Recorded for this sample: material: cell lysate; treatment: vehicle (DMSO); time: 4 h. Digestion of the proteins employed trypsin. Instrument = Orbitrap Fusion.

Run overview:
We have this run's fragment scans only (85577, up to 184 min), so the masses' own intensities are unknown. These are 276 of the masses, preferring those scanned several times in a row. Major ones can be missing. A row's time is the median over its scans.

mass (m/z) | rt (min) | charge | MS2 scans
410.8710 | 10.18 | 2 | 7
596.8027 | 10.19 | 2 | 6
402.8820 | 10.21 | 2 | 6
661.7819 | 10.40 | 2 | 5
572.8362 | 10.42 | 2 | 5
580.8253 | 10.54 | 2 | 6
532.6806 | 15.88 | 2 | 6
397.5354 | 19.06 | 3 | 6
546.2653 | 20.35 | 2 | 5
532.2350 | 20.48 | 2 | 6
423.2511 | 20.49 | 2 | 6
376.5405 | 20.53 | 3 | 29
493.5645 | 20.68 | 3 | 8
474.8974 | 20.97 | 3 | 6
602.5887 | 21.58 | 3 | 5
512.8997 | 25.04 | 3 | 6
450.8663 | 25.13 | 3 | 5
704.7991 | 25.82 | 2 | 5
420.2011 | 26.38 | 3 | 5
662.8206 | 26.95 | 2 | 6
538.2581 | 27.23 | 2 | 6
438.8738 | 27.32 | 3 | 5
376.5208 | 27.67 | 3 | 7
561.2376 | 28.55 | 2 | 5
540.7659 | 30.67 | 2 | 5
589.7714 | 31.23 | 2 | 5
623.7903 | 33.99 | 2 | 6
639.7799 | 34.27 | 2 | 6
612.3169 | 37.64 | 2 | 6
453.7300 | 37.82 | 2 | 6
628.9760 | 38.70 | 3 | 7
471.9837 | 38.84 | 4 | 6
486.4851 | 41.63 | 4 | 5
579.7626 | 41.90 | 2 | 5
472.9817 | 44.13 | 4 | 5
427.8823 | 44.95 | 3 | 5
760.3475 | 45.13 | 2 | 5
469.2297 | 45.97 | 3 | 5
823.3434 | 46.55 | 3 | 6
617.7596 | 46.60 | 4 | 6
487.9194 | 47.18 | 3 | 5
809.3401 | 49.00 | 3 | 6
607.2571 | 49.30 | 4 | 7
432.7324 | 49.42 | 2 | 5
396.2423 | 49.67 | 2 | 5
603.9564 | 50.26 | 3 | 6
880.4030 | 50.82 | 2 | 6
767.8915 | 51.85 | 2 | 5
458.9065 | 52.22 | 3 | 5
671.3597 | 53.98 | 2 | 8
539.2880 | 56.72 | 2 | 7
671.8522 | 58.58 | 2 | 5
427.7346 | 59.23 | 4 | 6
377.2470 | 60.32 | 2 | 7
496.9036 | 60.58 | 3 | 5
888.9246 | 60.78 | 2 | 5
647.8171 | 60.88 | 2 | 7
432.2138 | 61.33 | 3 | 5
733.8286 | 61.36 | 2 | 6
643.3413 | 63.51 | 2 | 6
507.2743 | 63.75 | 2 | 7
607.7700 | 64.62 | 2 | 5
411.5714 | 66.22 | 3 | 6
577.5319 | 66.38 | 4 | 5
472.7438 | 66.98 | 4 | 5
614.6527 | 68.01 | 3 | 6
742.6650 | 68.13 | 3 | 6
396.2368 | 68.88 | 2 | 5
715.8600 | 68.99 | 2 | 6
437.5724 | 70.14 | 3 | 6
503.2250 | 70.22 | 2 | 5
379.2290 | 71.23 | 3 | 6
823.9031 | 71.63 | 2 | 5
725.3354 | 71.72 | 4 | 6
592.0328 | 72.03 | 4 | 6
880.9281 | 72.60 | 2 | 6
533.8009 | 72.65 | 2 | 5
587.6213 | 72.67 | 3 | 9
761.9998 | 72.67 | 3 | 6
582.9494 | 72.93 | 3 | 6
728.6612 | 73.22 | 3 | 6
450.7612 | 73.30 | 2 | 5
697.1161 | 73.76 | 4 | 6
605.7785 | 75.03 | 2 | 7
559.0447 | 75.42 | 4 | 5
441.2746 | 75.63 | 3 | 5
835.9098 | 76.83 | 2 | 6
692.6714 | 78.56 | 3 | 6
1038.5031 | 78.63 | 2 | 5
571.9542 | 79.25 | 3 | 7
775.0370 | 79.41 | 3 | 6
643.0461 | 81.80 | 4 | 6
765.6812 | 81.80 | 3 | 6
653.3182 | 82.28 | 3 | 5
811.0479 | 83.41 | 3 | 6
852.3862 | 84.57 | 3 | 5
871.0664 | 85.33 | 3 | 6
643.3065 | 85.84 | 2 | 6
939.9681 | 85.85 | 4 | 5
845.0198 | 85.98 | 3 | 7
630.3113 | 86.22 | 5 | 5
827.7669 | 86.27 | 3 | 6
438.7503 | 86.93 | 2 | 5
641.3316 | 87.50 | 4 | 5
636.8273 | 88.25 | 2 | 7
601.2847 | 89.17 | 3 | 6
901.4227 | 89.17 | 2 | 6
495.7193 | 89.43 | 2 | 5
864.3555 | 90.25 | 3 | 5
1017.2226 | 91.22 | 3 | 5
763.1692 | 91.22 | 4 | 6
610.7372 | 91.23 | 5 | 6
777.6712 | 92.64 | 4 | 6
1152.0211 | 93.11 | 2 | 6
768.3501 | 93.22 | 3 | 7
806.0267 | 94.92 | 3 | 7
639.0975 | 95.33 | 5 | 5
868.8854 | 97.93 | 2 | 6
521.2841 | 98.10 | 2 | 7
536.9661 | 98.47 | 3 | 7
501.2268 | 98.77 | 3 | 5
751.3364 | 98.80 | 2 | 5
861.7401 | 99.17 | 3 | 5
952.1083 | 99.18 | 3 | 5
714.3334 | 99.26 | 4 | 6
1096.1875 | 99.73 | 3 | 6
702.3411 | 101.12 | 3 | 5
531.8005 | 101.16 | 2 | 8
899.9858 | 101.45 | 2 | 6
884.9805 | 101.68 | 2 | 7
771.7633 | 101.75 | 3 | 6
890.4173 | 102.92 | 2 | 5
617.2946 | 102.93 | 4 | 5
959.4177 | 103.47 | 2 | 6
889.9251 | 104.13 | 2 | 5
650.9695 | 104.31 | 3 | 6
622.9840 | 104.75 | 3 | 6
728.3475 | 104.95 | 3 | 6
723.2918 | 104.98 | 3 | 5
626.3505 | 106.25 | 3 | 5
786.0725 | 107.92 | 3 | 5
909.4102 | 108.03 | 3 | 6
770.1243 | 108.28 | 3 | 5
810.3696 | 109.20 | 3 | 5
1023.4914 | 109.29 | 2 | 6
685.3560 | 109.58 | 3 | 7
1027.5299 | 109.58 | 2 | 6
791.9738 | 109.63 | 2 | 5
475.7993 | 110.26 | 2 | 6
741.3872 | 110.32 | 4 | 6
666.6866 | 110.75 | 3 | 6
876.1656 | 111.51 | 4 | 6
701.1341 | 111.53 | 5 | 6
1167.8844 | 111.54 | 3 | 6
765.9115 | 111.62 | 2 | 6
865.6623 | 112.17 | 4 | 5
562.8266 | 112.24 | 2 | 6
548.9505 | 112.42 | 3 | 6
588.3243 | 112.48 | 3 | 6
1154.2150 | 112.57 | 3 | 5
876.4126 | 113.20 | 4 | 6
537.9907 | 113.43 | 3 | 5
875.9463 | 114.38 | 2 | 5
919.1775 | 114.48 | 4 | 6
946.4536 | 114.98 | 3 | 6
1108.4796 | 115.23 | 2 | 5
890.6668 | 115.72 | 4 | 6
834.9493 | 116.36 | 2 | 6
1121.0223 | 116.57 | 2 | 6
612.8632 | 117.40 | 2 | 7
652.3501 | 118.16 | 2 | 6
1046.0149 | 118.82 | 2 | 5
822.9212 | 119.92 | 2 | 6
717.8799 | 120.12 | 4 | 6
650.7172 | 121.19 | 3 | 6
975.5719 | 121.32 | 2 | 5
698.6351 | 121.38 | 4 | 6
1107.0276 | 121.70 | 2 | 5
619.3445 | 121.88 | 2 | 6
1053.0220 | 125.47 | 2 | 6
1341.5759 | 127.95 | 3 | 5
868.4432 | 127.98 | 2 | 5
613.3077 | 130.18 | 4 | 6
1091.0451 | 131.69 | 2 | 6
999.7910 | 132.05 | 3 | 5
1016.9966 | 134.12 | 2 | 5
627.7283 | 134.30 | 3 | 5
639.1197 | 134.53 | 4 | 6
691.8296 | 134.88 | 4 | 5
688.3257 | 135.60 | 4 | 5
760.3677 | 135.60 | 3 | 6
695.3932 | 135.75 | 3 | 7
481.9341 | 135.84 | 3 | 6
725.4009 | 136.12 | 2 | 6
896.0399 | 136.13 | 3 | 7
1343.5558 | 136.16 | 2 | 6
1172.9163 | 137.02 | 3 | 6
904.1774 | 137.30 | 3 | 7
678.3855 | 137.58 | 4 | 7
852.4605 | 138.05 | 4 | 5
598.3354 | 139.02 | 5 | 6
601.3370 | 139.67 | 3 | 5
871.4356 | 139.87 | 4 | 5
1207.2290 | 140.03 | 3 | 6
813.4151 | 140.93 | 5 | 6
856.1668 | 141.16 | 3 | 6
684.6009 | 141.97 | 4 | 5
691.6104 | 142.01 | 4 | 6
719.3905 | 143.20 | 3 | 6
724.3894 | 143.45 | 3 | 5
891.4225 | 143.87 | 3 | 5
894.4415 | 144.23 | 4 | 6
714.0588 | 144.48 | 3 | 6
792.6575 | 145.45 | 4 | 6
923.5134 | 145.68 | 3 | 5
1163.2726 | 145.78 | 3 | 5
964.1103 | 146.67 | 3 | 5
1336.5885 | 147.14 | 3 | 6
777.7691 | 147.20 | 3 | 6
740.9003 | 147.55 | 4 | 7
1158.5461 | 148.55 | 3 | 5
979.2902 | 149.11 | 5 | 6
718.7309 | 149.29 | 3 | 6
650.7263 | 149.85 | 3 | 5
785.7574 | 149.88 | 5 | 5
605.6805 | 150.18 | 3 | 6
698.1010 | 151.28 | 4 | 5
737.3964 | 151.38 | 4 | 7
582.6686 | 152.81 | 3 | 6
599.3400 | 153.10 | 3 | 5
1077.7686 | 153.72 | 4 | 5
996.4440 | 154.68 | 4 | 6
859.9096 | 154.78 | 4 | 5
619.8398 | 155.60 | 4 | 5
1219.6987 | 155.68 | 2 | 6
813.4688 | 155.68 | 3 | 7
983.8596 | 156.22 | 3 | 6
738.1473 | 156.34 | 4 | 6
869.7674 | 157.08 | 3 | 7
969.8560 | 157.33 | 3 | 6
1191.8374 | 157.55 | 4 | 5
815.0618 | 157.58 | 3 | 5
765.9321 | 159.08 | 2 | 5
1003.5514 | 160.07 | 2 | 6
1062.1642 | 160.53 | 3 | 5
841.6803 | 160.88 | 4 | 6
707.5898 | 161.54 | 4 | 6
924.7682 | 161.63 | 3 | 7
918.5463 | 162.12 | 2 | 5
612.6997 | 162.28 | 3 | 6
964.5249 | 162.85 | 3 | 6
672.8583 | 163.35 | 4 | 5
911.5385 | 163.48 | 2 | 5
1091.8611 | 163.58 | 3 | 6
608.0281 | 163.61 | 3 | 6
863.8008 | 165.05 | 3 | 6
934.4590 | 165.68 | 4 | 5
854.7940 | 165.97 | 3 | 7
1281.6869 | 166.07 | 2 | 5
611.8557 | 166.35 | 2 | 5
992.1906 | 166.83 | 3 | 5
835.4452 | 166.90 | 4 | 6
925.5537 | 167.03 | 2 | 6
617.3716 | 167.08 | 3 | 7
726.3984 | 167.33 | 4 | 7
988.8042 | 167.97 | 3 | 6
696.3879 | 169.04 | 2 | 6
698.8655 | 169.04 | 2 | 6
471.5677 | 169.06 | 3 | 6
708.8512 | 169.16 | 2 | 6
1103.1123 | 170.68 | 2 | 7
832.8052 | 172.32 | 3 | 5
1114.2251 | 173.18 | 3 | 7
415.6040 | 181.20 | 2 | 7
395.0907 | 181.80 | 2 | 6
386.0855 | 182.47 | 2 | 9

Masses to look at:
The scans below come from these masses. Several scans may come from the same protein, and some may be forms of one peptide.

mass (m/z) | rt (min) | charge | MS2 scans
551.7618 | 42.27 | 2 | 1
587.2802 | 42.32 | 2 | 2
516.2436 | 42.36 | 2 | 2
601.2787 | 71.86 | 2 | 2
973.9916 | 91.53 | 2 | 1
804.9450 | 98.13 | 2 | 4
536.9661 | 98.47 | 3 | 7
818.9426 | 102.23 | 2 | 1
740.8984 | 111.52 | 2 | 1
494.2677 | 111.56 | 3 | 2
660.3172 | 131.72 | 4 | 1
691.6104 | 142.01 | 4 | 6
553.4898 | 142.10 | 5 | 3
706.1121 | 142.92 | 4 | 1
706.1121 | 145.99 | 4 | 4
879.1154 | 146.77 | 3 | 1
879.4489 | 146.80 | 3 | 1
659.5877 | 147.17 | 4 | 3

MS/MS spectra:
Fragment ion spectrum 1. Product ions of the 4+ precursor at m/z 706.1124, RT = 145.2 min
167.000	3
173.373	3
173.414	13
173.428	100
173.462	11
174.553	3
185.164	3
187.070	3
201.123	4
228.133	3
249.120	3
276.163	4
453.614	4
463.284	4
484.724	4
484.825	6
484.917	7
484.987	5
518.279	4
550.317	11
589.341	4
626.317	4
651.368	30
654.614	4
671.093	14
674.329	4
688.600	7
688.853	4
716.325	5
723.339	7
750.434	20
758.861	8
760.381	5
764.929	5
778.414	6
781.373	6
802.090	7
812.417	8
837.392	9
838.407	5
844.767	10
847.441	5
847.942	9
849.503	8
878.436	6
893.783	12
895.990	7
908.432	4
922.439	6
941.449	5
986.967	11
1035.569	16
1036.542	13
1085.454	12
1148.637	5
Fragment ions: no assignments
Assignment: unknown

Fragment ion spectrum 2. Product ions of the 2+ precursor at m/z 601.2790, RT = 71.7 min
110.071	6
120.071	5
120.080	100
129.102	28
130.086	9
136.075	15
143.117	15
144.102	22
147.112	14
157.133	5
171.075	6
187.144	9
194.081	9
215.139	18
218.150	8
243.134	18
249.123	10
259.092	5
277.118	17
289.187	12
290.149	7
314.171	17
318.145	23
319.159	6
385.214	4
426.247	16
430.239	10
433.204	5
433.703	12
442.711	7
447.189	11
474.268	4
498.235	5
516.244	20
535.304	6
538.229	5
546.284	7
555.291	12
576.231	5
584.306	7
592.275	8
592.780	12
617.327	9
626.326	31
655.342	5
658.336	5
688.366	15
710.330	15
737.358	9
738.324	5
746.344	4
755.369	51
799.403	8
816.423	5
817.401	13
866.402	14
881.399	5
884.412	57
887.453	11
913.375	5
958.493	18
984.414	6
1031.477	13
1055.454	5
Fragment ions: 110.071 is immonium H | 120.080 is immonium F | 129.102 is y1-18 | 130.086 is y1-17 | 147.112 is y1 | 171.075 is b2 | 218.150 is y2 | 249.123 is int. FE-28 | 259.092 is int. EE | 277.118 is int. FE | 289.187 is y3 | 290.149 is a3 | 318.145 is b3 | 426.247 is y4 | 433.703 is y8-18(2+) | 442.711 is y8(2+) | 447.189 is b4 | 516.244 is y9(2+) | 555.291 is y5 | 576.231 is b5 | 592.275 is precursor-18(2+) | 592.780 is precursor-18(2+) isotope | 626.326 is y6 | 737.358 is y7-18 | 755.369 is y7 | 866.402 is y8-18 | 884.412 is y8 | 913.375 is b8 | 984.414 is b9 | 1031.477 is y9 | 1055.454 is b10
Assignment: [+27.9949]-AAFEEAEHAAK
Match confidence: 90%
Protein: NADH peroxidase (ABID13_001869, A0A3E2VDW9, Enterocloster citroniae)

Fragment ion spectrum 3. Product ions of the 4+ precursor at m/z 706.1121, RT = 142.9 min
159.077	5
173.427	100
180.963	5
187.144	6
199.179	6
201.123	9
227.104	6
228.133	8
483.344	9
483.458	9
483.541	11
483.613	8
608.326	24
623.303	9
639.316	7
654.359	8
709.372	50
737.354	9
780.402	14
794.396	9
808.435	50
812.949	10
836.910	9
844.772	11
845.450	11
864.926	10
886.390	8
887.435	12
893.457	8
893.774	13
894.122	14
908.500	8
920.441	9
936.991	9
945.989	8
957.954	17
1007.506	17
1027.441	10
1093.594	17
Fragment ions: 201.123 is int. VT | 608.326 is y5 | 709.372 is y6 | 808.435 is y7 | 844.772 is y23(3+) | 864.926 is b16(2+) | 893.457 is b17(2+) | 893.774 is y24(3+) | 957.954 is b18(2+) | 1007.506 is b19(2+) | 1027.441 is b10 | 1093.594 is y10
Assignment: AAFEEAEHAAKFAELLGEVVTSSTK[+58.0055]K
Match confidence: 35%
Protein: NADH peroxidase (ABID13_001869, A0A3E2VDW9, Enterocloster citroniae), if the peptide is right

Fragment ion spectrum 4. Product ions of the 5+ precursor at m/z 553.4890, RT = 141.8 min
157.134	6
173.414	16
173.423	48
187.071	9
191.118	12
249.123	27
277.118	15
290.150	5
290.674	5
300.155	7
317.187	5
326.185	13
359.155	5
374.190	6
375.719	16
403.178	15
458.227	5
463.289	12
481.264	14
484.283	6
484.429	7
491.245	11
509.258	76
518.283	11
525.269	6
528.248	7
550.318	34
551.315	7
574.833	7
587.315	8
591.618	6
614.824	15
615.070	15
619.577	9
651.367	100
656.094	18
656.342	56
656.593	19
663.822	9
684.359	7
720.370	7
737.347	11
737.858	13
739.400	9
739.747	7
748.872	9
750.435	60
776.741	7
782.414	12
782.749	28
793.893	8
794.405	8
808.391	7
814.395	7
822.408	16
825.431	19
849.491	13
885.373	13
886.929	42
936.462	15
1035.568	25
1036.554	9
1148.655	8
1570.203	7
Fragment ions: 290.150 is b3 | 300.155 is int. LGE | 326.185 is y6(2+) | 375.719 is y7(2+) | 463.289 is y4 | 481.264 is y9-17(2+) | 518.283 is y10(2+) | 550.318 is y5 | 574.833 is y11(2+) | 651.367 is y6 | 739.400 is y21(3+) | 750.435 is y7 | 782.414 is y22(3+) | 782.749 is y22(3+) isotope | 808.391 is b15(2+) | 825.431 is y23(3+) | 885.373 is b8 | 1035.568 is y10 | 1148.655 is y11
Assignment: AAFEEAEHAAKFAELLGEVVTSSTKK
Match confidence: 90%
Protein: NADH peroxidase (ABID13_001869, A0A3E2VDW9, Enterocloster citroniae)

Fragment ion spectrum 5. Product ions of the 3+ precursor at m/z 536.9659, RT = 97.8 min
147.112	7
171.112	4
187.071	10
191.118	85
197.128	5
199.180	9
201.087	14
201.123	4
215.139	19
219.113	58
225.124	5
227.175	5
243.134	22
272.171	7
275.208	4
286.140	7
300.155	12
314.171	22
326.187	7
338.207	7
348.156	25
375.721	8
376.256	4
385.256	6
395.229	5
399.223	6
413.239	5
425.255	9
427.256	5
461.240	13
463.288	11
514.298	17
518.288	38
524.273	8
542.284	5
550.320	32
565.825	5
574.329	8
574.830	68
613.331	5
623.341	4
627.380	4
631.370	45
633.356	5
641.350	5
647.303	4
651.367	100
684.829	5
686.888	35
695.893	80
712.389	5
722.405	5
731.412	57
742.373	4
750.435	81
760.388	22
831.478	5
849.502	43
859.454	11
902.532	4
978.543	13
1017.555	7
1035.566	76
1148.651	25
Against scan 4, this peptide measures about 1154.53 Da lighter. Shared peaks include scan 4's y6, y6(2+), y7, y7(2+), y10, y10(2+), y11 and y11(2+).
Fragment ions: 147.112 is y1 | 171.112 is int. LG | 187.071 is int. GE | 191.118 is a2 | 199.180 is int. LL-28 | 201.087 is int. AE | 201.123 is int. VT | 215.139 is int. EL-28 | 219.113 is b2 | 225.124 is int. EL-18 | 227.175 is int. LL | 243.134 is int. EL | 275.208 is y2 | 286.140 is int. GEV | 300.155 is int. LGE | 314.171 is int. AEL | 326.187 is y6(2+) | 348.156 is b3 | 375.721 is y7(2+) | 376.256 is y3 | 399.223 is int. LGEV | 413.239 is int. ELLG | 425.255 is y8(2+) | 427.256 is int. AELL | 461.240 is b4 | 463.288 is y4 | 518.288 is y10(2+) | 550.320 is y5 | 565.825 is y11-18(2+) | 574.329 is b5 | 574.830 is y11(2+) | 613.331 is b6-18 | 631.370 is y12(2+) | 633.356 is y6-18 | 651.367 is y6 | 686.888 is y13-18(2+) | 695.893 is y13(2+) | 722.405 is y14-18(2+) | 731.412 is y14(2+) | 742.373 is b7-18 | 750.435 is y7 | 760.388 is b7 | 849.502 is y8 | 859.454 is b8 | 978.543 is y9 | 1017.555 is y10-18 | 1035.566 is y10 | 1148.651 is y11
Assignment: FAELLGEVVTSSTKK
Match confidence: 99%
Protein: NADH peroxidase (ABID13_001869, A0A3E2VDW9, Enterocloster citroniae)

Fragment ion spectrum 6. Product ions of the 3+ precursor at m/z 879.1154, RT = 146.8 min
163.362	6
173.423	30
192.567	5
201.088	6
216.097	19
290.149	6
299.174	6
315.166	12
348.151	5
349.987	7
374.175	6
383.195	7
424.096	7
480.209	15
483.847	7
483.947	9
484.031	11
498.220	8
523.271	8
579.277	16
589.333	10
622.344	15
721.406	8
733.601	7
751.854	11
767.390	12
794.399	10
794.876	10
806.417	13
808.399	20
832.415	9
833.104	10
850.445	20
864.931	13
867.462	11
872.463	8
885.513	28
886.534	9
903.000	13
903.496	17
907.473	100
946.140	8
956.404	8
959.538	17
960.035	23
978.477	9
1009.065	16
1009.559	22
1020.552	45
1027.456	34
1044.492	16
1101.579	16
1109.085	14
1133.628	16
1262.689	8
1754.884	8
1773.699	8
Relative to scan 4, the neutral mass is about 128.08 Da lighter. Shared peaks include that scan's b3 and b15(2+). Moved by the same mass: that scan's y6 to 523.271 (y5 here), y7 to 622.344 (y6 here), y10 to 907.473 (y9 here), y11 to 1020.552 (y10 here).
Fragment ions: 201.088 is int. EA | 290.149 is b3 | 523.271 is y5 | 622.344 is y6 | 721.406 is y7 | 751.854 is b14(2+) | 808.399 is b15(2+) | 850.445 is y8 | 864.931 is b16(2+) | 867.462 is y17-17(2+) | 907.473 is y9 | 956.404 is b9 | 1020.552 is y10 | 1027.456 is b10 | 1109.085 is y21(2+) | 1133.628 is y11 | 1262.689 is y12
Assignment: AAFEEAEHAAKFAELLGEVVTSSTK
Match confidence: 99%
Protein: NADH peroxidase (ABID13_001869, A0A3E2VDW9, Enterocloster citroniae)

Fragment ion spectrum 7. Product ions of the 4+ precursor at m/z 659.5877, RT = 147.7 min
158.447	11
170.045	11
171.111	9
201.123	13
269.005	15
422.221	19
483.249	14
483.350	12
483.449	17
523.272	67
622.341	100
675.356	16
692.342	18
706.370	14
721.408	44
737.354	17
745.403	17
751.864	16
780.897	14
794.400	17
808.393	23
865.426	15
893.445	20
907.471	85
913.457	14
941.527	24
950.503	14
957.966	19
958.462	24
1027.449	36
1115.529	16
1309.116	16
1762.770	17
Same neutral mass as scan 6, in a different charge state. Shared peaks include scan 6's b10, b15(2+), y5, y6, y7 and y9.
Fragment ions: 171.111 is int. LG | 201.123 is int. VT | 422.221 is y4 | 523.272 is y5 | 622.341 is y6 | 721.408 is y7 | 808.393 is b15(2+) | 893.445 is b17(2+) | 907.471 is y9 | 957.966 is b18(2+) | 958.462 is b18(2+) isotope | 1027.449 is b10
Assignment: AAFEEAEHAAKFAELLGEVVTSSTK
Match confidence: 90%
Protein: NADH peroxidase (ABID13_001869, A0A3E2VDW9, Enterocloster citroniae)

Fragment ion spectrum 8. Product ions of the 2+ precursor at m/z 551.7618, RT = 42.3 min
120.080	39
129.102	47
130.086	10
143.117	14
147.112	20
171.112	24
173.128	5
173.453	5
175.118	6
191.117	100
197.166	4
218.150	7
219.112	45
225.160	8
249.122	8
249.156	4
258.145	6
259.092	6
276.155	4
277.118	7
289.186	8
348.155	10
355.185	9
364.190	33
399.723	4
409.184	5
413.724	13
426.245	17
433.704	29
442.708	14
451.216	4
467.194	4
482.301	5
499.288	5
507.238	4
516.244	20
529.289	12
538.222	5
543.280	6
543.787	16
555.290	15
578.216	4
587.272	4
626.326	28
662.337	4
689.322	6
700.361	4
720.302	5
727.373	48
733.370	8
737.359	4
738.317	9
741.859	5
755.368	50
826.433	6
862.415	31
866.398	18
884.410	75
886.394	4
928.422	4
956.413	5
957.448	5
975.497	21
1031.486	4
Against scan 2, this peptide measures about 99.03 Da lighter. The peaks in common include that scan's y4, y5, y6, y7, y8, y8(2+), y9 and y9(2+). Moved by the same mass: scan 2's b3 to 219.112 (b2 here), b4 to 348.155 (b3 here), b10 to 956.413 (b9 here).
Fragment ions: 120.080 is immonium F | 129.102 is y1-18 | 130.086 is y1-17 | 147.112 is y1 | 191.117 is a2 | 218.150 is y2 | 219.112 is b2 | 249.122 is int. FE-28 | 259.092 is int. EE | 277.118 is int. FE | 289.186 is y3 | 348.155 is b3 | 409.184 is int. AEHA | 426.245 is y4 | 433.704 is y8-18(2+) | 442.708 is y8(2+) | 507.238 is y9-18(2+) | 516.244 is y9(2+) | 555.290 is y5 | 626.326 is y6 | 737.359 is y7-18 | 755.368 is y7 | 866.398 is y8-18 | 884.410 is y8 | 928.422 is a9 | 956.413 is b9 | 1031.486 is y9
Assignment: AFEEAEHAAK
Match confidence: 99%
Protein: NADH peroxidase (ABID13_001869, A0A3E2VDW9, Enterocloster citroniae)

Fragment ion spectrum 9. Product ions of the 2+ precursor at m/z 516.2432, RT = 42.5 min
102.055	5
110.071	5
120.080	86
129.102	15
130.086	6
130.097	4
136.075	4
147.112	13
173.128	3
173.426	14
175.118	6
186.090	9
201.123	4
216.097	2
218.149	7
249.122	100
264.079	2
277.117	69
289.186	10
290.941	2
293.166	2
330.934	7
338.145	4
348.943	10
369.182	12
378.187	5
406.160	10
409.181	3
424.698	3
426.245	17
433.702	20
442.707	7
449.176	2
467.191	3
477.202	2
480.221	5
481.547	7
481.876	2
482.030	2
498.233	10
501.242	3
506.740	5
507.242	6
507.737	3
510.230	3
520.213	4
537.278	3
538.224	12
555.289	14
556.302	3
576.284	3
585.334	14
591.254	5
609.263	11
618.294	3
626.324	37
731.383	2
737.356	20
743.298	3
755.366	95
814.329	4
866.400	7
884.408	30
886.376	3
Against scan 8, the neutral mass is about 71.04 Da lighter. Recurring here: scan 8's y2, y3, y4, y5, y6, y7, y8 and y8(2+). Shifted by that mass: that scan's b3 to 277.117 (b2 here).
Fragment ions: 102.055 is immonium E | 110.071 is immonium H | 120.080 is immonium F | 129.102 is y1-18 | 130.086 is y1-17 | 147.112 is y1 | 201.123 is y2-17 | 218.149 is y2 | 249.122 is a2 | 277.117 is b2 | 289.186 is y3 | 338.145 is int. AEH | 369.182 is y7-18(2+) | 378.187 is y7(2+) | 406.160 is b3 | 409.181 is int. AEHA | 426.245 is y4 | 433.702 is y8-18(2+) | 442.707 is y8(2+) | 477.202 is b4 | 507.242 is precursor-18(2+) | 537.278 is y5-18 | 555.289 is y5 | 626.324 is y6 | 737.356 is y7-18 | 743.298 is b6 | 755.366 is y7 | 814.329 is b7 | 866.400 is y8-18 | 884.408 is y8
Assignment: FEEAEHAAK
Match confidence: 99%
Protein: NADH peroxidase (ABID13_001869, A0A3E2VDW9, Enterocloster citroniae)

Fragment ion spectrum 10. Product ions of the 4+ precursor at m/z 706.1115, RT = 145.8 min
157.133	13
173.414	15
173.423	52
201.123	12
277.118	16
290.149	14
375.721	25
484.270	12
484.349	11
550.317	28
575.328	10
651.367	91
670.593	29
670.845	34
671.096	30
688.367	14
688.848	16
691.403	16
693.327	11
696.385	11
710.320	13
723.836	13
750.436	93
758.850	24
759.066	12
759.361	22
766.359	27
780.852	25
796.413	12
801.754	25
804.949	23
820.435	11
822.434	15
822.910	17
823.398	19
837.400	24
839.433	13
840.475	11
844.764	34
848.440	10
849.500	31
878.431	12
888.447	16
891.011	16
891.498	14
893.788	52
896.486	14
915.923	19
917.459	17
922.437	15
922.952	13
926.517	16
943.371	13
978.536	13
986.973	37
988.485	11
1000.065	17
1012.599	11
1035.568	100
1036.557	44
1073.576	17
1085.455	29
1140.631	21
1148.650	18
Fragment ions: no assignments
Assignment: no peptide assigned

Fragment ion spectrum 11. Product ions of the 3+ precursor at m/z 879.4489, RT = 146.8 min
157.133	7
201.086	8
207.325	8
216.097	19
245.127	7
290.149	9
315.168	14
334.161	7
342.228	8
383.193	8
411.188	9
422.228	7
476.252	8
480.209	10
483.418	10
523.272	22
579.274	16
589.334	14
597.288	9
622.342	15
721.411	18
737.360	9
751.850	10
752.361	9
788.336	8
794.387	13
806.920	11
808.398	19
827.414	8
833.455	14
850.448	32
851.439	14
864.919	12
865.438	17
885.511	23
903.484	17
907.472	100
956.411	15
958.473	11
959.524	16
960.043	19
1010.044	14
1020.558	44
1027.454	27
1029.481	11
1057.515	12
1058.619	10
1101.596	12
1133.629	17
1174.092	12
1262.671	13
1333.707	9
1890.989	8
Fragment ions: 201.086 is int. EA | 290.149 is b3 | 422.228 is y4 | 476.252 is int. KFAE | 523.272 is y5 | 622.342 is y6 | 721.411 is y7 | 751.850 is b14(2+) | 808.398 is b15(2+) | 850.448 is y8 | 864.919 is b16(2+) | 907.472 is y9 | 956.411 is b9 | 1020.558 is y10 | 1027.454 is b10 | 1133.629 is y11 | 1262.671 is y12 | 1333.707 is y13
Assignment: AAFEEAEHAAKFAELLGEVVTSSTK via the M+1 peak
Match confidence: 99%
Protein: NADH peroxidase (ABID13_001869, A0A3E2VDW9, Enterocloster citroniae)

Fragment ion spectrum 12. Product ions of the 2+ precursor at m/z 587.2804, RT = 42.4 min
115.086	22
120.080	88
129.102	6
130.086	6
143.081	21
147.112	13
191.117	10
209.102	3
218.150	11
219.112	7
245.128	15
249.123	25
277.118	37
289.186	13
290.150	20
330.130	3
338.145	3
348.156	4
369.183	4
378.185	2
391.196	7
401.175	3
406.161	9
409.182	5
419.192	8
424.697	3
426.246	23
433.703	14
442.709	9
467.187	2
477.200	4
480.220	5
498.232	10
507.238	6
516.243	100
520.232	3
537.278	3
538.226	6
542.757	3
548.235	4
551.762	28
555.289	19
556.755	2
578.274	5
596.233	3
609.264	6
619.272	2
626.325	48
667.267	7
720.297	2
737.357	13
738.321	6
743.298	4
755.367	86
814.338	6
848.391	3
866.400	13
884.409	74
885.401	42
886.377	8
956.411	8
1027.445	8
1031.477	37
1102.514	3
Compared with scan 2, the neutral mass is about 28.00 Da lighter. The peaks in common include that scan's y4, y5, y6, y7, y8, y8(2+), y9 and y9(2+). Moved by the same mass: that scan's b2 to 143.081, b3 to 290.150, b4 to 419.192, b5 to 548.235, b9 to 956.411.
Fragment ions: 115.086 is a2 | 120.080 is immonium F | 129.102 is y1-18 | 130.086 is y1-17 | 143.081 is b2 | 147.112 is y1 | 191.117 is int. AF-28 | 209.102 is int. HA | 218.150 is y2 | 219.112 is int. AF | 249.123 is int. FE-28 | 277.118 is int. FE | 289.186 is y3 | 290.150 is b3 | 330.130 is int. EEA | 338.145 is int. AEH | 348.156 is int. AFE | 369.183 is y7-18(2+) | 378.185 is y7(2+) | 391.196 is a4 | 406.161 is int. FEE | 409.182 is int. AEHA | 419.192 is b4 | 426.246 is y4 | 433.703 is y8-18(2+) | 442.709 is y8(2+) | 467.187 is int. EAEH | 477.200 is int. AFEE | 507.238 is y9-18(2+) | 516.243 is y9(2+) | 537.278 is y5-18 | 542.757 is y10-18(2+) | 548.235 is b5 | 551.762 is y10(2+) | 555.289 is y5 | 578.274 is precursor-18(2+) | 619.272 is b6 | 626.325 is y6 | 737.357 is y7-18 | 755.367 is y7 | 866.400 is y8-18 | 884.409 is y8 | 956.411 is b9 | 1027.445 is b10 | 1031.477 is y9 | 1102.514 is y10
Assignment: AAFEEAEHAAK
Match confidence: 99%
Protein: NADH peroxidase (ABID13_001869, A0A3E2VDW9, Enterocloster citroniae)

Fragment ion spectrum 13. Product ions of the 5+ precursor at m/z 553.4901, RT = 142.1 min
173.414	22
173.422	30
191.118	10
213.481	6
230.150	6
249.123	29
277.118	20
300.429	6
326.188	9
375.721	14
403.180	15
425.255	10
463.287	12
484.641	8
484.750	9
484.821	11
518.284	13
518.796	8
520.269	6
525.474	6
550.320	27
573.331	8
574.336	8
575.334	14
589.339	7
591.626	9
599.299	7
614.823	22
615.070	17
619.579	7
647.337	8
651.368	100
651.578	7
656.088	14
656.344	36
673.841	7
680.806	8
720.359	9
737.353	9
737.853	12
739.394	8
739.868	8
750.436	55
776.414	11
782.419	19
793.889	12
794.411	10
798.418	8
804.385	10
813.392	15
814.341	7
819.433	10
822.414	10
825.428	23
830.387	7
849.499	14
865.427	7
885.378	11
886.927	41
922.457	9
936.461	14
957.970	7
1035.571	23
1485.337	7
Same precursor as scan 4 and at about the same time. The peaks in common include scan 4's y6(2+), y7, y7(2+), y10, y10(2+), y21(3+), y22(3+) and y23(3+).
Fragment ions: 326.188 is y6(2+) | 375.721 is y7(2+) | 425.255 is y8(2+) | 463.287 is y4 | 518.284 is y10(2+) | 550.320 is y5 | 651.368 is y6 | 739.394 is y21(3+) | 750.436 is y7 | 782.419 is y22(3+) | 825.428 is y23(3+) | 849.499 is y8 | 885.378 is b8 | 957.970 is b18(2+) | 1035.571 is y10
Assignment: AAFEEAEHAAKFAELLGEVVTSSTKK
Match confidence: 90%
Protein: NADH peroxidase (ABID13_001869, A0A3E2VDW9, Enterocloster citroniae)

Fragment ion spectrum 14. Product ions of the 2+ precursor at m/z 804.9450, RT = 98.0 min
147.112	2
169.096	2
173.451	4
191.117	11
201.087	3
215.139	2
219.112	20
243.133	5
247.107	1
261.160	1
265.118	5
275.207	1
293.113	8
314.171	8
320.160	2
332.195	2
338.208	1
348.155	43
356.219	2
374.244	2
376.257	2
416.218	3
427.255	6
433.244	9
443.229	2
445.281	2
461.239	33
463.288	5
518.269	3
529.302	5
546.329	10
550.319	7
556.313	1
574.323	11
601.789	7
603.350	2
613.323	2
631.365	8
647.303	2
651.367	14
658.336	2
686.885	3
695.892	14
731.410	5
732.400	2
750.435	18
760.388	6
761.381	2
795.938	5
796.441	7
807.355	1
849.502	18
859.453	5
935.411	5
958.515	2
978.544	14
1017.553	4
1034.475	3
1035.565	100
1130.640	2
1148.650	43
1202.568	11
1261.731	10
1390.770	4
Same neutral mass as scan 5, at another charge and at about the same time. The peaks in common include scan 5's y7, y8, y9, y10, y11, y12(2+), y13(2+) and y14(2+).
Fragment ions: 147.112 is y1 | 191.117 is a2 | 201.087 is int. AE | 215.139 is int. EL-28 | 219.112 is b2 | 243.133 is int. EL | 275.207 is y2 | 314.171 is int. AEL | 320.160 is a3 | 338.208 is int. ELL-18 | 348.155 is b3 | 356.219 is int. ELL | 376.257 is y3 | 427.255 is int. AELL | 433.244 is a4 | 443.229 is b4-18 | 461.239 is b4 | 463.288 is y4 | 546.329 is a5 | 550.319 is y5 | 556.313 is b5-18 | 574.323 is b5 | 631.365 is y12(2+) | 651.367 is y6 | 686.885 is y13-18(2+) | 695.892 is y13(2+) | 731.410 is y14(2+) | 750.435 is y7 | 760.388 is b7 | 795.938 is precursor-18(2+) | 796.441 is precursor-18(2+) isotope | 849.502 is y8 | 859.453 is b8 | 958.515 is b9 | 978.544 is y9 | 1017.553 is y10-18 | 1035.565 is y10 | 1130.640 is y11-18 | 1148.650 is y11 | 1261.731 is y12 | 1390.770 is y13
Assignment: FAELLGEVVTSSTKK
Match confidence: 99%
Protein: NADH peroxidase (ABID13_001869, A0A3E2VDW9, Enterocloster citroniae)

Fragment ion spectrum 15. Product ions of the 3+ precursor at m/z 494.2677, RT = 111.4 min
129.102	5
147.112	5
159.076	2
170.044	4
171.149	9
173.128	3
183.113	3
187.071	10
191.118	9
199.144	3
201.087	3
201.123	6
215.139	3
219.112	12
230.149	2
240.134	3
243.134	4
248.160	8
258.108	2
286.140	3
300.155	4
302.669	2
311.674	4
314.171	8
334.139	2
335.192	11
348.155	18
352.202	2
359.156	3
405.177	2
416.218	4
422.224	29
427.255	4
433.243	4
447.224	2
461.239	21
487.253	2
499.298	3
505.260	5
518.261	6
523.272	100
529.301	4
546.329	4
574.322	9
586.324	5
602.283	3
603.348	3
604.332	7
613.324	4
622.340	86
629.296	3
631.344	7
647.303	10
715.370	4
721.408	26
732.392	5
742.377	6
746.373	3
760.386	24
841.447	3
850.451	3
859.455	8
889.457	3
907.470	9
Relative to scan 14, the neutral mass is about 128.09 Da lighter. Shared peaks include that scan's b2, b3, b4, b5, b7, b8 and y1. Shifted by that mass: that scan's y3 to 248.160 (y2 here), y4 to 335.192 (y3 here), y5 to 422.224 (y4 here), y6 to 523.272 (y5 here), y7 to 622.340 (y6 here).
Fragment ions: 129.102 is y1-18 | 147.112 is y1 | 159.076 is int. GE-28 | 171.149 is int. VV-28 | 173.128 is int. VT-28 | 183.113 is int. VT-18 | 187.071 is int. GE | 191.118 is a2 | 199.144 is int. VV | 201.087 is int. AE | 201.123 is int. VT | 215.139 is int. EL-28 | 219.112 is b2 | 230.149 is y2-18 | 243.134 is int. EL | 248.160 is y2 | 286.140 is int. GEV | 300.155 is int. LGE | 302.669 is y6-18(2+) | 311.674 is y6(2+) | 314.171 is int. AEL | 335.192 is y3 | 348.155 is b3 | 352.202 is y7-18(2+) | 422.224 is y4 | 427.255 is int. AELL | 433.243 is a4 | 461.239 is b4 | 505.260 is y5-18 | 523.272 is y5 | 546.329 is a5 | 574.322 is b5 | 603.348 is a6 | 604.332 is y6-18 | 622.340 is y6 | 631.344 is b6 | 721.408 is y7 | 732.392 is a7 | 742.377 is b7-18 | 760.386 is b7 | 841.447 is b8-18 | 850.451 is y8 | 859.455 is b8 | 889.457 is y9-18 | 907.470 is y9
Assignment: FAELLGEVVTSSTK
Match confidence: 99%
Protein: NADH peroxidase (ABID13_001869, A0A3E2VDW9, Enterocloster citroniae)

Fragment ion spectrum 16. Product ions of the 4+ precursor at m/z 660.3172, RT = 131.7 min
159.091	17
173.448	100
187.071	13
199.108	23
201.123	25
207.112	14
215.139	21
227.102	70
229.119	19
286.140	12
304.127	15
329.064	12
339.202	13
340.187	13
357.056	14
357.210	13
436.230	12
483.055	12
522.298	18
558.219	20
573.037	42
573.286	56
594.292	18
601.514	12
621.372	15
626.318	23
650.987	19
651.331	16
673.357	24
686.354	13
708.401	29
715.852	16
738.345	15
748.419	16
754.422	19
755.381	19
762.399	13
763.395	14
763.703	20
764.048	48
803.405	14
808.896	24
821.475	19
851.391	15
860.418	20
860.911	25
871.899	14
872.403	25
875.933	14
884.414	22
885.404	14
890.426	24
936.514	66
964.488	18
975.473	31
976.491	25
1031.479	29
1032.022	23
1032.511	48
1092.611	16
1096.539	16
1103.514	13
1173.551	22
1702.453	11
Compared with scan 12, the neutral mass is about 1464.69 Da heavier. Shared peaks include that scan's y6, y7, y8 and y9.
Fragment ions: 159.091 is immonium W | 187.071 is b2 | 201.123 is y2-17 | 340.187 is int. PEI | 558.219 is b5-18 | 573.037 is y20(4+) | 573.286 is y20(4+) isotope | 626.318 is y6 | 651.331 is y12(2+) | 673.357 is int. PEIGLY | 715.852 is y13(2+) | 738.345 is y7-17 | 755.381 is y7 | 763.703 is y20(3+) | 808.896 is y14(2+) | 884.414 is y8 | 890.426 is y15(2+) | 975.473 is y17(2+) | 1031.479 is y9 | 1032.022 is y18(2+) | 1096.539 is y19(2+) | 1173.551 is y11
Assignment: EGYPEIGLYWEKAAFEEAEHAAK
Match confidence: 99%
Protein: NADH peroxidase (ABID13_001869, A0A3E2VDW9, Enterocloster citroniae)

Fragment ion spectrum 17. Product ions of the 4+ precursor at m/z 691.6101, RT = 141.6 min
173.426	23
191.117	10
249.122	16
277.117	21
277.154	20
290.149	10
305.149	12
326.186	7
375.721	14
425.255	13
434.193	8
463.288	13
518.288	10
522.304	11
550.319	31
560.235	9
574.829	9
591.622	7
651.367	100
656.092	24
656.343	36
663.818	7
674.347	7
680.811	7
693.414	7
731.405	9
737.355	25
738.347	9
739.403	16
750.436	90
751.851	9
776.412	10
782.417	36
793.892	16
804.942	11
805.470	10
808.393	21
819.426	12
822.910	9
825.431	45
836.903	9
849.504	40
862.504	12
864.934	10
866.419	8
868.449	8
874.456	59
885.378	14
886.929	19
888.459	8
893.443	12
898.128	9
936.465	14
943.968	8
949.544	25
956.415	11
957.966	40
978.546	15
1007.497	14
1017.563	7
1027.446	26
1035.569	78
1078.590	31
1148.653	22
The same neutral mass as scan 4, at another charge and at about the same time. Shared peaks include scan 4's y7(2+), y10, y10(2+), y11, y11(2+), y21(3+), y22(3+) and y23(3+).
Fragment ions: 249.122 is int. FE-28 | 277.117 is int. FE | 290.149 is b3 | 326.186 is y6(2+) | 375.721 is y7(2+) | 425.255 is y8(2+) | 463.288 is y4 | 518.288 is y10(2+) | 550.319 is y5 | 574.829 is y11(2+) | 651.367 is y6 | 656.092 is y24(4+) | 656.343 is y24(4+) isotope | 731.405 is y14(2+) | 739.403 is y21(3+) | 750.436 is y7 | 751.851 is b14(2+) | 782.417 is y22(3+) | 804.942 is y15(2+) | 808.393 is b15(2+) | 825.431 is y23(3+) | 849.504 is y8 | 864.934 is b16(2+) | 874.456 is y24(3+) | 885.378 is b8 | 893.443 is b17(2+) | 898.128 is y25(3+) | 956.415 is b9 | 957.966 is b18(2+) | 978.546 is y9 | 1007.497 is b19(2+) | 1017.563 is y10-18 | 1027.446 is b10 | 1035.569 is y10 | 1148.653 is y11
Assignment: AAFEEAEHAAKFAELLGEVVTSSTKK
Match confidence: 99%
Protein: NADH peroxidase (ABID13_001869, A0A3E2VDW9, Enterocloster citroniae)

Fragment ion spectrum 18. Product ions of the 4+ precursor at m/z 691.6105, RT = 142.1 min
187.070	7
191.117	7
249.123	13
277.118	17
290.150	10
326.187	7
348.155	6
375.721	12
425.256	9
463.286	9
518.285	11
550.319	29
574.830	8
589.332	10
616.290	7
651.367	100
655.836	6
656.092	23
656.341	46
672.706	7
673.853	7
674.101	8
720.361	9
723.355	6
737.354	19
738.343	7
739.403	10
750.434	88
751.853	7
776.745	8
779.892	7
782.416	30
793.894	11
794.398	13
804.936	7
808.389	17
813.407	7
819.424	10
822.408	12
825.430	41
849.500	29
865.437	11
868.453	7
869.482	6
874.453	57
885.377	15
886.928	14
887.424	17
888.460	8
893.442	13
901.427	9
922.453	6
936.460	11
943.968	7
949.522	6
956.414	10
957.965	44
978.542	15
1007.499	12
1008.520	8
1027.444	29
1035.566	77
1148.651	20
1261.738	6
The same neutral mass as scan 13, in a different charge state and at about the same time. The peaks in common include scan 13's y7(2+), y8, y8(2+), y10, y10(2+), y21(3+), y22(3+) and y23(3+).
Fragment ions: 187.070 is int. GE | 249.123 is int. FE-28 | 277.118 is int. FE | 290.150 is b3 | 326.187 is y6(2+) | 348.155 is int. AFE | 375.721 is y7(2+) | 425.256 is y8(2+) | 463.286 is y4 | 518.285 is y10(2+) | 550.319 is y5 | 574.830 is y11(2+) | 651.367 is y6 | 656.092 is y24(4+) | 656.341 is y24(4+) isotope | 672.706 is y19(3+) | 673.853 is y25(4+) | 674.101 is y25(4+) isotope | 739.403 is y21(3+) | 750.434 is y7 | 751.853 is b14(2+) | 782.416 is y22(3+) | 808.389 is b15(2+) | 825.430 is y23(3+) | 849.500 is y8 | 874.453 is y24(3+) | 885.377 is b8 | 893.442 is b17(2+) | 956.414 is b9 | 957.965 is b18(2+) | 978.542 is y9 | 1007.499 is b19(2+) | 1027.444 is b10 | 1035.566 is y10 | 1148.651 is y11 | 1261.738 is y12
Assignment: AAFEEAEHAAKFAELLGEVVTSSTKK
Match confidence: 99%
Protein: NADH peroxidase (ABID13_001869, A0A3E2VDW9, Enterocloster citroniae)

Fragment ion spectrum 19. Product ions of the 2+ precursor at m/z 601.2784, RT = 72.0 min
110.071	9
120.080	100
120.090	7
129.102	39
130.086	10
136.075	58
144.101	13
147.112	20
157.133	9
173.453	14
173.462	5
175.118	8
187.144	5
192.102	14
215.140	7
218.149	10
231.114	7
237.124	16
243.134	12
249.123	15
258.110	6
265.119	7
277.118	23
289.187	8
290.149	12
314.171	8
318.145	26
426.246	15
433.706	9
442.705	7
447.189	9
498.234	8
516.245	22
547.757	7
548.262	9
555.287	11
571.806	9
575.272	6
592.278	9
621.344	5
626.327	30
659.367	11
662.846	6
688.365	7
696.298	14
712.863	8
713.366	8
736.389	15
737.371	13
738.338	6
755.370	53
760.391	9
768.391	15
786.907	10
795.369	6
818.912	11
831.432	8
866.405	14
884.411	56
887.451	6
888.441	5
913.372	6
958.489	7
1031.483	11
Same precursor as scan 2 and at about the same time. Shared peaks include that scan's y4, y5, y6, y7, y8, y8(2+), y9 and y9(2+).
Fragment ions: 110.071 is immonium H | 120.080 is immonium F | 129.102 is y1-18 | 130.086 is y1-17 | 147.112 is y1 | 218.149 is y2 | 249.123 is int. FE-28 | 277.118 is int. FE | 289.187 is y3 | 290.149 is a3 | 318.145 is b3 | 426.246 is y4 | 433.706 is y8-18(2+) | 442.705 is y8(2+) | 447.189 is b4 | 516.245 is y9(2+) | 555.287 is y5 | 592.278 is precursor-18(2+) | 626.327 is y6 | 737.371 is y7-18 | 738.338 is y7-17 | 755.370 is y7 | 866.405 is y8-18 | 884.411 is y8 | 913.372 is b8 | 1031.483 is y9
Assignment: [+27.9949]-AAFEEAEHAAK
Match confidence: 90%
Protein: NADH peroxidase (ABID13_001869, A0A3E2VDW9, Enterocloster citroniae)

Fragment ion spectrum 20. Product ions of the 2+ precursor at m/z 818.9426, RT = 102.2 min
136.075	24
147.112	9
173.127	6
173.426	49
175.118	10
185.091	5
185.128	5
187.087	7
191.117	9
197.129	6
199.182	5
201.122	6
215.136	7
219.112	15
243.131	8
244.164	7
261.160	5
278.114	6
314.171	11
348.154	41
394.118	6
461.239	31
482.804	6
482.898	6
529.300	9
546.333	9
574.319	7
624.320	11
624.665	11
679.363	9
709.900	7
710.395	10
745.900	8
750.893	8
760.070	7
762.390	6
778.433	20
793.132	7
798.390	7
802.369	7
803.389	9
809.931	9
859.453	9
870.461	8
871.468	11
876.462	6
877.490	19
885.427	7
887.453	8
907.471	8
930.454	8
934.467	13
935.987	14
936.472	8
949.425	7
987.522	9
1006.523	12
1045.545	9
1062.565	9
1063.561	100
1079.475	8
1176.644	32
Fragment ions: 147.112 is y1 | 173.127 is int. VT-28 | 191.117 is a2 | 201.122 is int. VT | 215.136 is int. EL-28 | 219.112 is b2 | 243.131 is int. EL | 314.171 is int. AEL | 348.154 is b3 | 461.239 is b4 | 574.319 is b5 | 679.363 is y6 | 709.900 is y13(2+) | 745.900 is b14(2+) | 778.433 is y7 | 809.931 is precursor-18(2+) | 859.453 is b8 | 877.490 is y8 | 1006.523 is y9 | 1045.545 is y10-18 | 1063.561 is y10 | 1176.644 is y11
Assignment: FAELLGEVVTSS[+27.9949]TKK
Match confidence: 30%
Runners-up: FAELLGEVVTS[+27.9949]STKK (prob. 30%); FAELLGEVVTSST[+27.9949]KK (prob. 10%); FAELLGEVVT[+27.9949]SSTKK (prob. 10%)
Protein: NADH peroxidase (ABID13_001869, A0A3E2VDW9, Enterocloster citroniae)

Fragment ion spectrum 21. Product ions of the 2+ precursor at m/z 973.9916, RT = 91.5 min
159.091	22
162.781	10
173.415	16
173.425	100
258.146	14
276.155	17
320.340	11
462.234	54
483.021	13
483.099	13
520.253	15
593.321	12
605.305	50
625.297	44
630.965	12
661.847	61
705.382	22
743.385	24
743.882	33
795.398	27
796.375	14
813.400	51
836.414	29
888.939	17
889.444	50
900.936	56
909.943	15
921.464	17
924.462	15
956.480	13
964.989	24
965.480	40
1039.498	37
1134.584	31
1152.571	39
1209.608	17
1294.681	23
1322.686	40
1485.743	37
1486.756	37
Fragment ions: 159.091 is immonium W | 258.146 is y2-18 | 276.155 is y2 | 462.234 is y3 | 520.253 is b9(2+) | 593.321 is b5 | 605.305 is b11(2+) | 625.297 is y4 | 661.847 is b12(2+) | 743.385 is b13(2+) | 743.882 is b13(2+) isotope | 795.398 is y6 | 796.375 is b7-17 | 813.400 is b7 | 836.414 is b14(2+) | 888.939 is y14(2+) | 900.936 is b15(2+) | 924.462 is y15(2+) | 964.989 is precursor-18(2+) | 965.480 is precursor-17(2+) | 1039.498 is b9 | 1134.584 is y9 | 1152.571 is b10 | 1209.608 is b11 | 1322.686 is b12 | 1485.743 is b13 | 1486.756 is b13 isotope
Assignment: VAHREGYPEIGLYWEK
Match confidence: 99%
Protein: NADH peroxidase (ABID13_001869, A0A3E2VDW9, Enterocloster citroniae)

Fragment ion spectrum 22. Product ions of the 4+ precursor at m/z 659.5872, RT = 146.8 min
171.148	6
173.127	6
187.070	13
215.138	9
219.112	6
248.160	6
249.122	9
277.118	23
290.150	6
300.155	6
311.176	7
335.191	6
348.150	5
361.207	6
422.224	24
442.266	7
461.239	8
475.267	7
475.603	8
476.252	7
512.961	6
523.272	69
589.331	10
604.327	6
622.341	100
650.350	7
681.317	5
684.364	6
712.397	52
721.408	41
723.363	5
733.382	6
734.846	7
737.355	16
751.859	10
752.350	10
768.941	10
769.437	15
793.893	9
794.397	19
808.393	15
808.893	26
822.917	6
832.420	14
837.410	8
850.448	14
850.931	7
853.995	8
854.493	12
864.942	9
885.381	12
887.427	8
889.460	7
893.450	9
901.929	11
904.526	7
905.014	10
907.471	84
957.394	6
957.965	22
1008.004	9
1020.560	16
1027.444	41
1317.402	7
The same precursor as scan 7. Shared peaks include that scan's b15(2+), b17(2+), b18(2+), y4, y5, y6, y7 and y9.
Fragment ions: 187.070 is int. GE | 219.112 is int. AF | 248.160 is y2 | 249.122 is int. FE-28 | 277.118 is int. FE | 290.150 is b3 | 300.155 is int. LGE | 335.191 is y3 | 361.207 is y7(2+) | 422.224 is y4 | 461.239 is int. FAEL | 476.252 is int. KFAE | 523.272 is y5 | 604.327 is y6-18 | 622.341 is y6 | 721.408 is y7 | 751.859 is b14(2+) | 808.393 is b15(2+) | 808.893 is b15(2+) isotope | 850.448 is y8 | 864.942 is b16(2+) | 885.381 is b8 | 889.460 is y9-18 | 893.450 is b17(2+) | 907.471 is y9 | 957.965 is b18(2+) | 1020.560 is y10 | 1027.444 is b10
Assignment: AAFEEAEHAAKFAELLGEVVTSSTK
Match confidence: 99%
Protein: NADH peroxidase (ABID13_001869, A0A3E2VDW9, Enterocloster citroniae)

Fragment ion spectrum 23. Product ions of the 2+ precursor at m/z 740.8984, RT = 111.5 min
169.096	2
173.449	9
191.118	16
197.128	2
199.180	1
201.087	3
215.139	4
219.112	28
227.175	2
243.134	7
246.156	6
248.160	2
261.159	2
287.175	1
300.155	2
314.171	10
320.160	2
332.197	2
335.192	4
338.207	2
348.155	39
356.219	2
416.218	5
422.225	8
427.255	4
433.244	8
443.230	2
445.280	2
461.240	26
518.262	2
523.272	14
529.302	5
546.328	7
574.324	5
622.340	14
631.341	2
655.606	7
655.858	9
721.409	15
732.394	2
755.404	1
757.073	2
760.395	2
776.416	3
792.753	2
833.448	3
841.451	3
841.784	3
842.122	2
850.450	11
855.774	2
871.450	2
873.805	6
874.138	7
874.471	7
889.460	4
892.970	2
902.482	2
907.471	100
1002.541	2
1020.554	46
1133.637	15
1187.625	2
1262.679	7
The same neutral mass as scan 15, at another charge and at about the same time. Shared peaks include scan 15's y2, y3, y4, y5, y6, y7, y8 and y9.
Fragment ions: 191.118 is a2 | 199.180 is int. LL-28 | 201.087 is int. AE | 215.139 is int. EL-28 | 219.112 is b2 | 227.175 is int. LL | 243.134 is int. EL | 248.160 is y2 | 300.155 is int. LGE | 314.171 is int. AEL | 320.160 is a3 | 335.192 is y3 | 338.207 is int. ELL-18 | 348.155 is b3 | 356.219 is int. ELL | 422.225 is y4 | 427.255 is int. AELL | 433.244 is a4 | 443.230 is b4-18 | 461.240 is b4 | 523.272 is y5 | 546.328 is a5 | 574.324 is b5 | 622.340 is y6 | 631.341 is b6 | 721.409 is y7 | 841.451 is b8-18 | 850.450 is y8 | 889.460 is y9-18 | 907.471 is y9 | 1002.541 is y10-18 | 1020.554 is y10 | 1133.637 is y11 | 1262.679 is y12
Assignment: FAELLGEVVTSSTK
Match confidence: 99%
Protein: NADH peroxidase (ABID13_001869, A0A3E2VDW9, Enterocloster citroniae)

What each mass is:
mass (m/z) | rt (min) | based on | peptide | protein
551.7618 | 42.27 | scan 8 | AFEEAEHAAK | NADH peroxidase (A0A3E2VDW9)
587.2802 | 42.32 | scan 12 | AAFEEAEHAAK | NADH peroxidase (A0A3E2VDW9)
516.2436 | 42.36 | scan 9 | FEEAEHAAK | NADH peroxidase (A0A3E2VDW9)
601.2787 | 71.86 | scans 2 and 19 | [+27.9949]-AAFEEAEHAAK | NADH peroxidase (A0A3E2VDW9)
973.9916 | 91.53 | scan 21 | VAHREGYPEIGLYWEK | NADH peroxidase (A0A3E2VDW9)
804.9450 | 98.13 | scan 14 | FAELLGEVVTSSTKK | NADH peroxidase (A0A3E2VDW9)
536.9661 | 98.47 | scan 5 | FAELLGEVVTSSTKK | NADH peroxidase (A0A3E2VDW9)
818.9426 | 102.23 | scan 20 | FAELLGEVVTSS[+27.9949]TKK (site uncertain) | NADH peroxidase (A0A3E2VDW9)
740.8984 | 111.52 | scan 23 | FAELLGEVVTSSTK | NADH peroxidase (A0A3E2VDW9)
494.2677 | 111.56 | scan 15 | FAELLGEVVTSSTK | NADH peroxidase (A0A3E2VDW9)
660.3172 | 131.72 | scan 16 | EGYPEIGLYWEKAAFEEAEHAAK | NADH peroxidase (A0A3E2VDW9)
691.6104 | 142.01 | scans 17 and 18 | AAFEEAEHAAKFAELLGEVVTSSTKK | NADH peroxidase (A0A3E2VDW9)
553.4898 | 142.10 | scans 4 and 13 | AAFEEAEHAAKFAELLGEVVTSSTKK | NADH peroxidase (A0A3E2VDW9)
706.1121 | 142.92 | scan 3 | AAFEEAEHAAKFAELLGEVVTSSTK[+58.0055]K (only a guess) | NADH peroxidase (A0A3E2VDW9), if the peptide is right
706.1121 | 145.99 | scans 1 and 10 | no label | -
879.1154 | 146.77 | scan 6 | AAFEEAEHAAKFAELLGEVVTSSTK | NADH peroxidase (A0A3E2VDW9)
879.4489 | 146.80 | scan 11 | AAFEEAEHAAKFAELLGEVVTSSTK via the M+1 peak | NADH peroxidase (A0A3E2VDW9)
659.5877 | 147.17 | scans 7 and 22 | AAFEEAEHAAKFAELLGEVVTSSTK | NADH peroxidase (A0A3E2VDW9)

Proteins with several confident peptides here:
- Scans 2, 4, 5, 6, 7, 8, 9, 11, 12, 13, 14, 15, 16, 17, 18, 19, 20, 21, 22 and 23: 9 peptides of NADH peroxidase (ABID13_001869, A0A3E2VDW9, Enterocloster citroniae). These scans cover residues 82-123 of its 181 residues. Scan 3 may belong here too.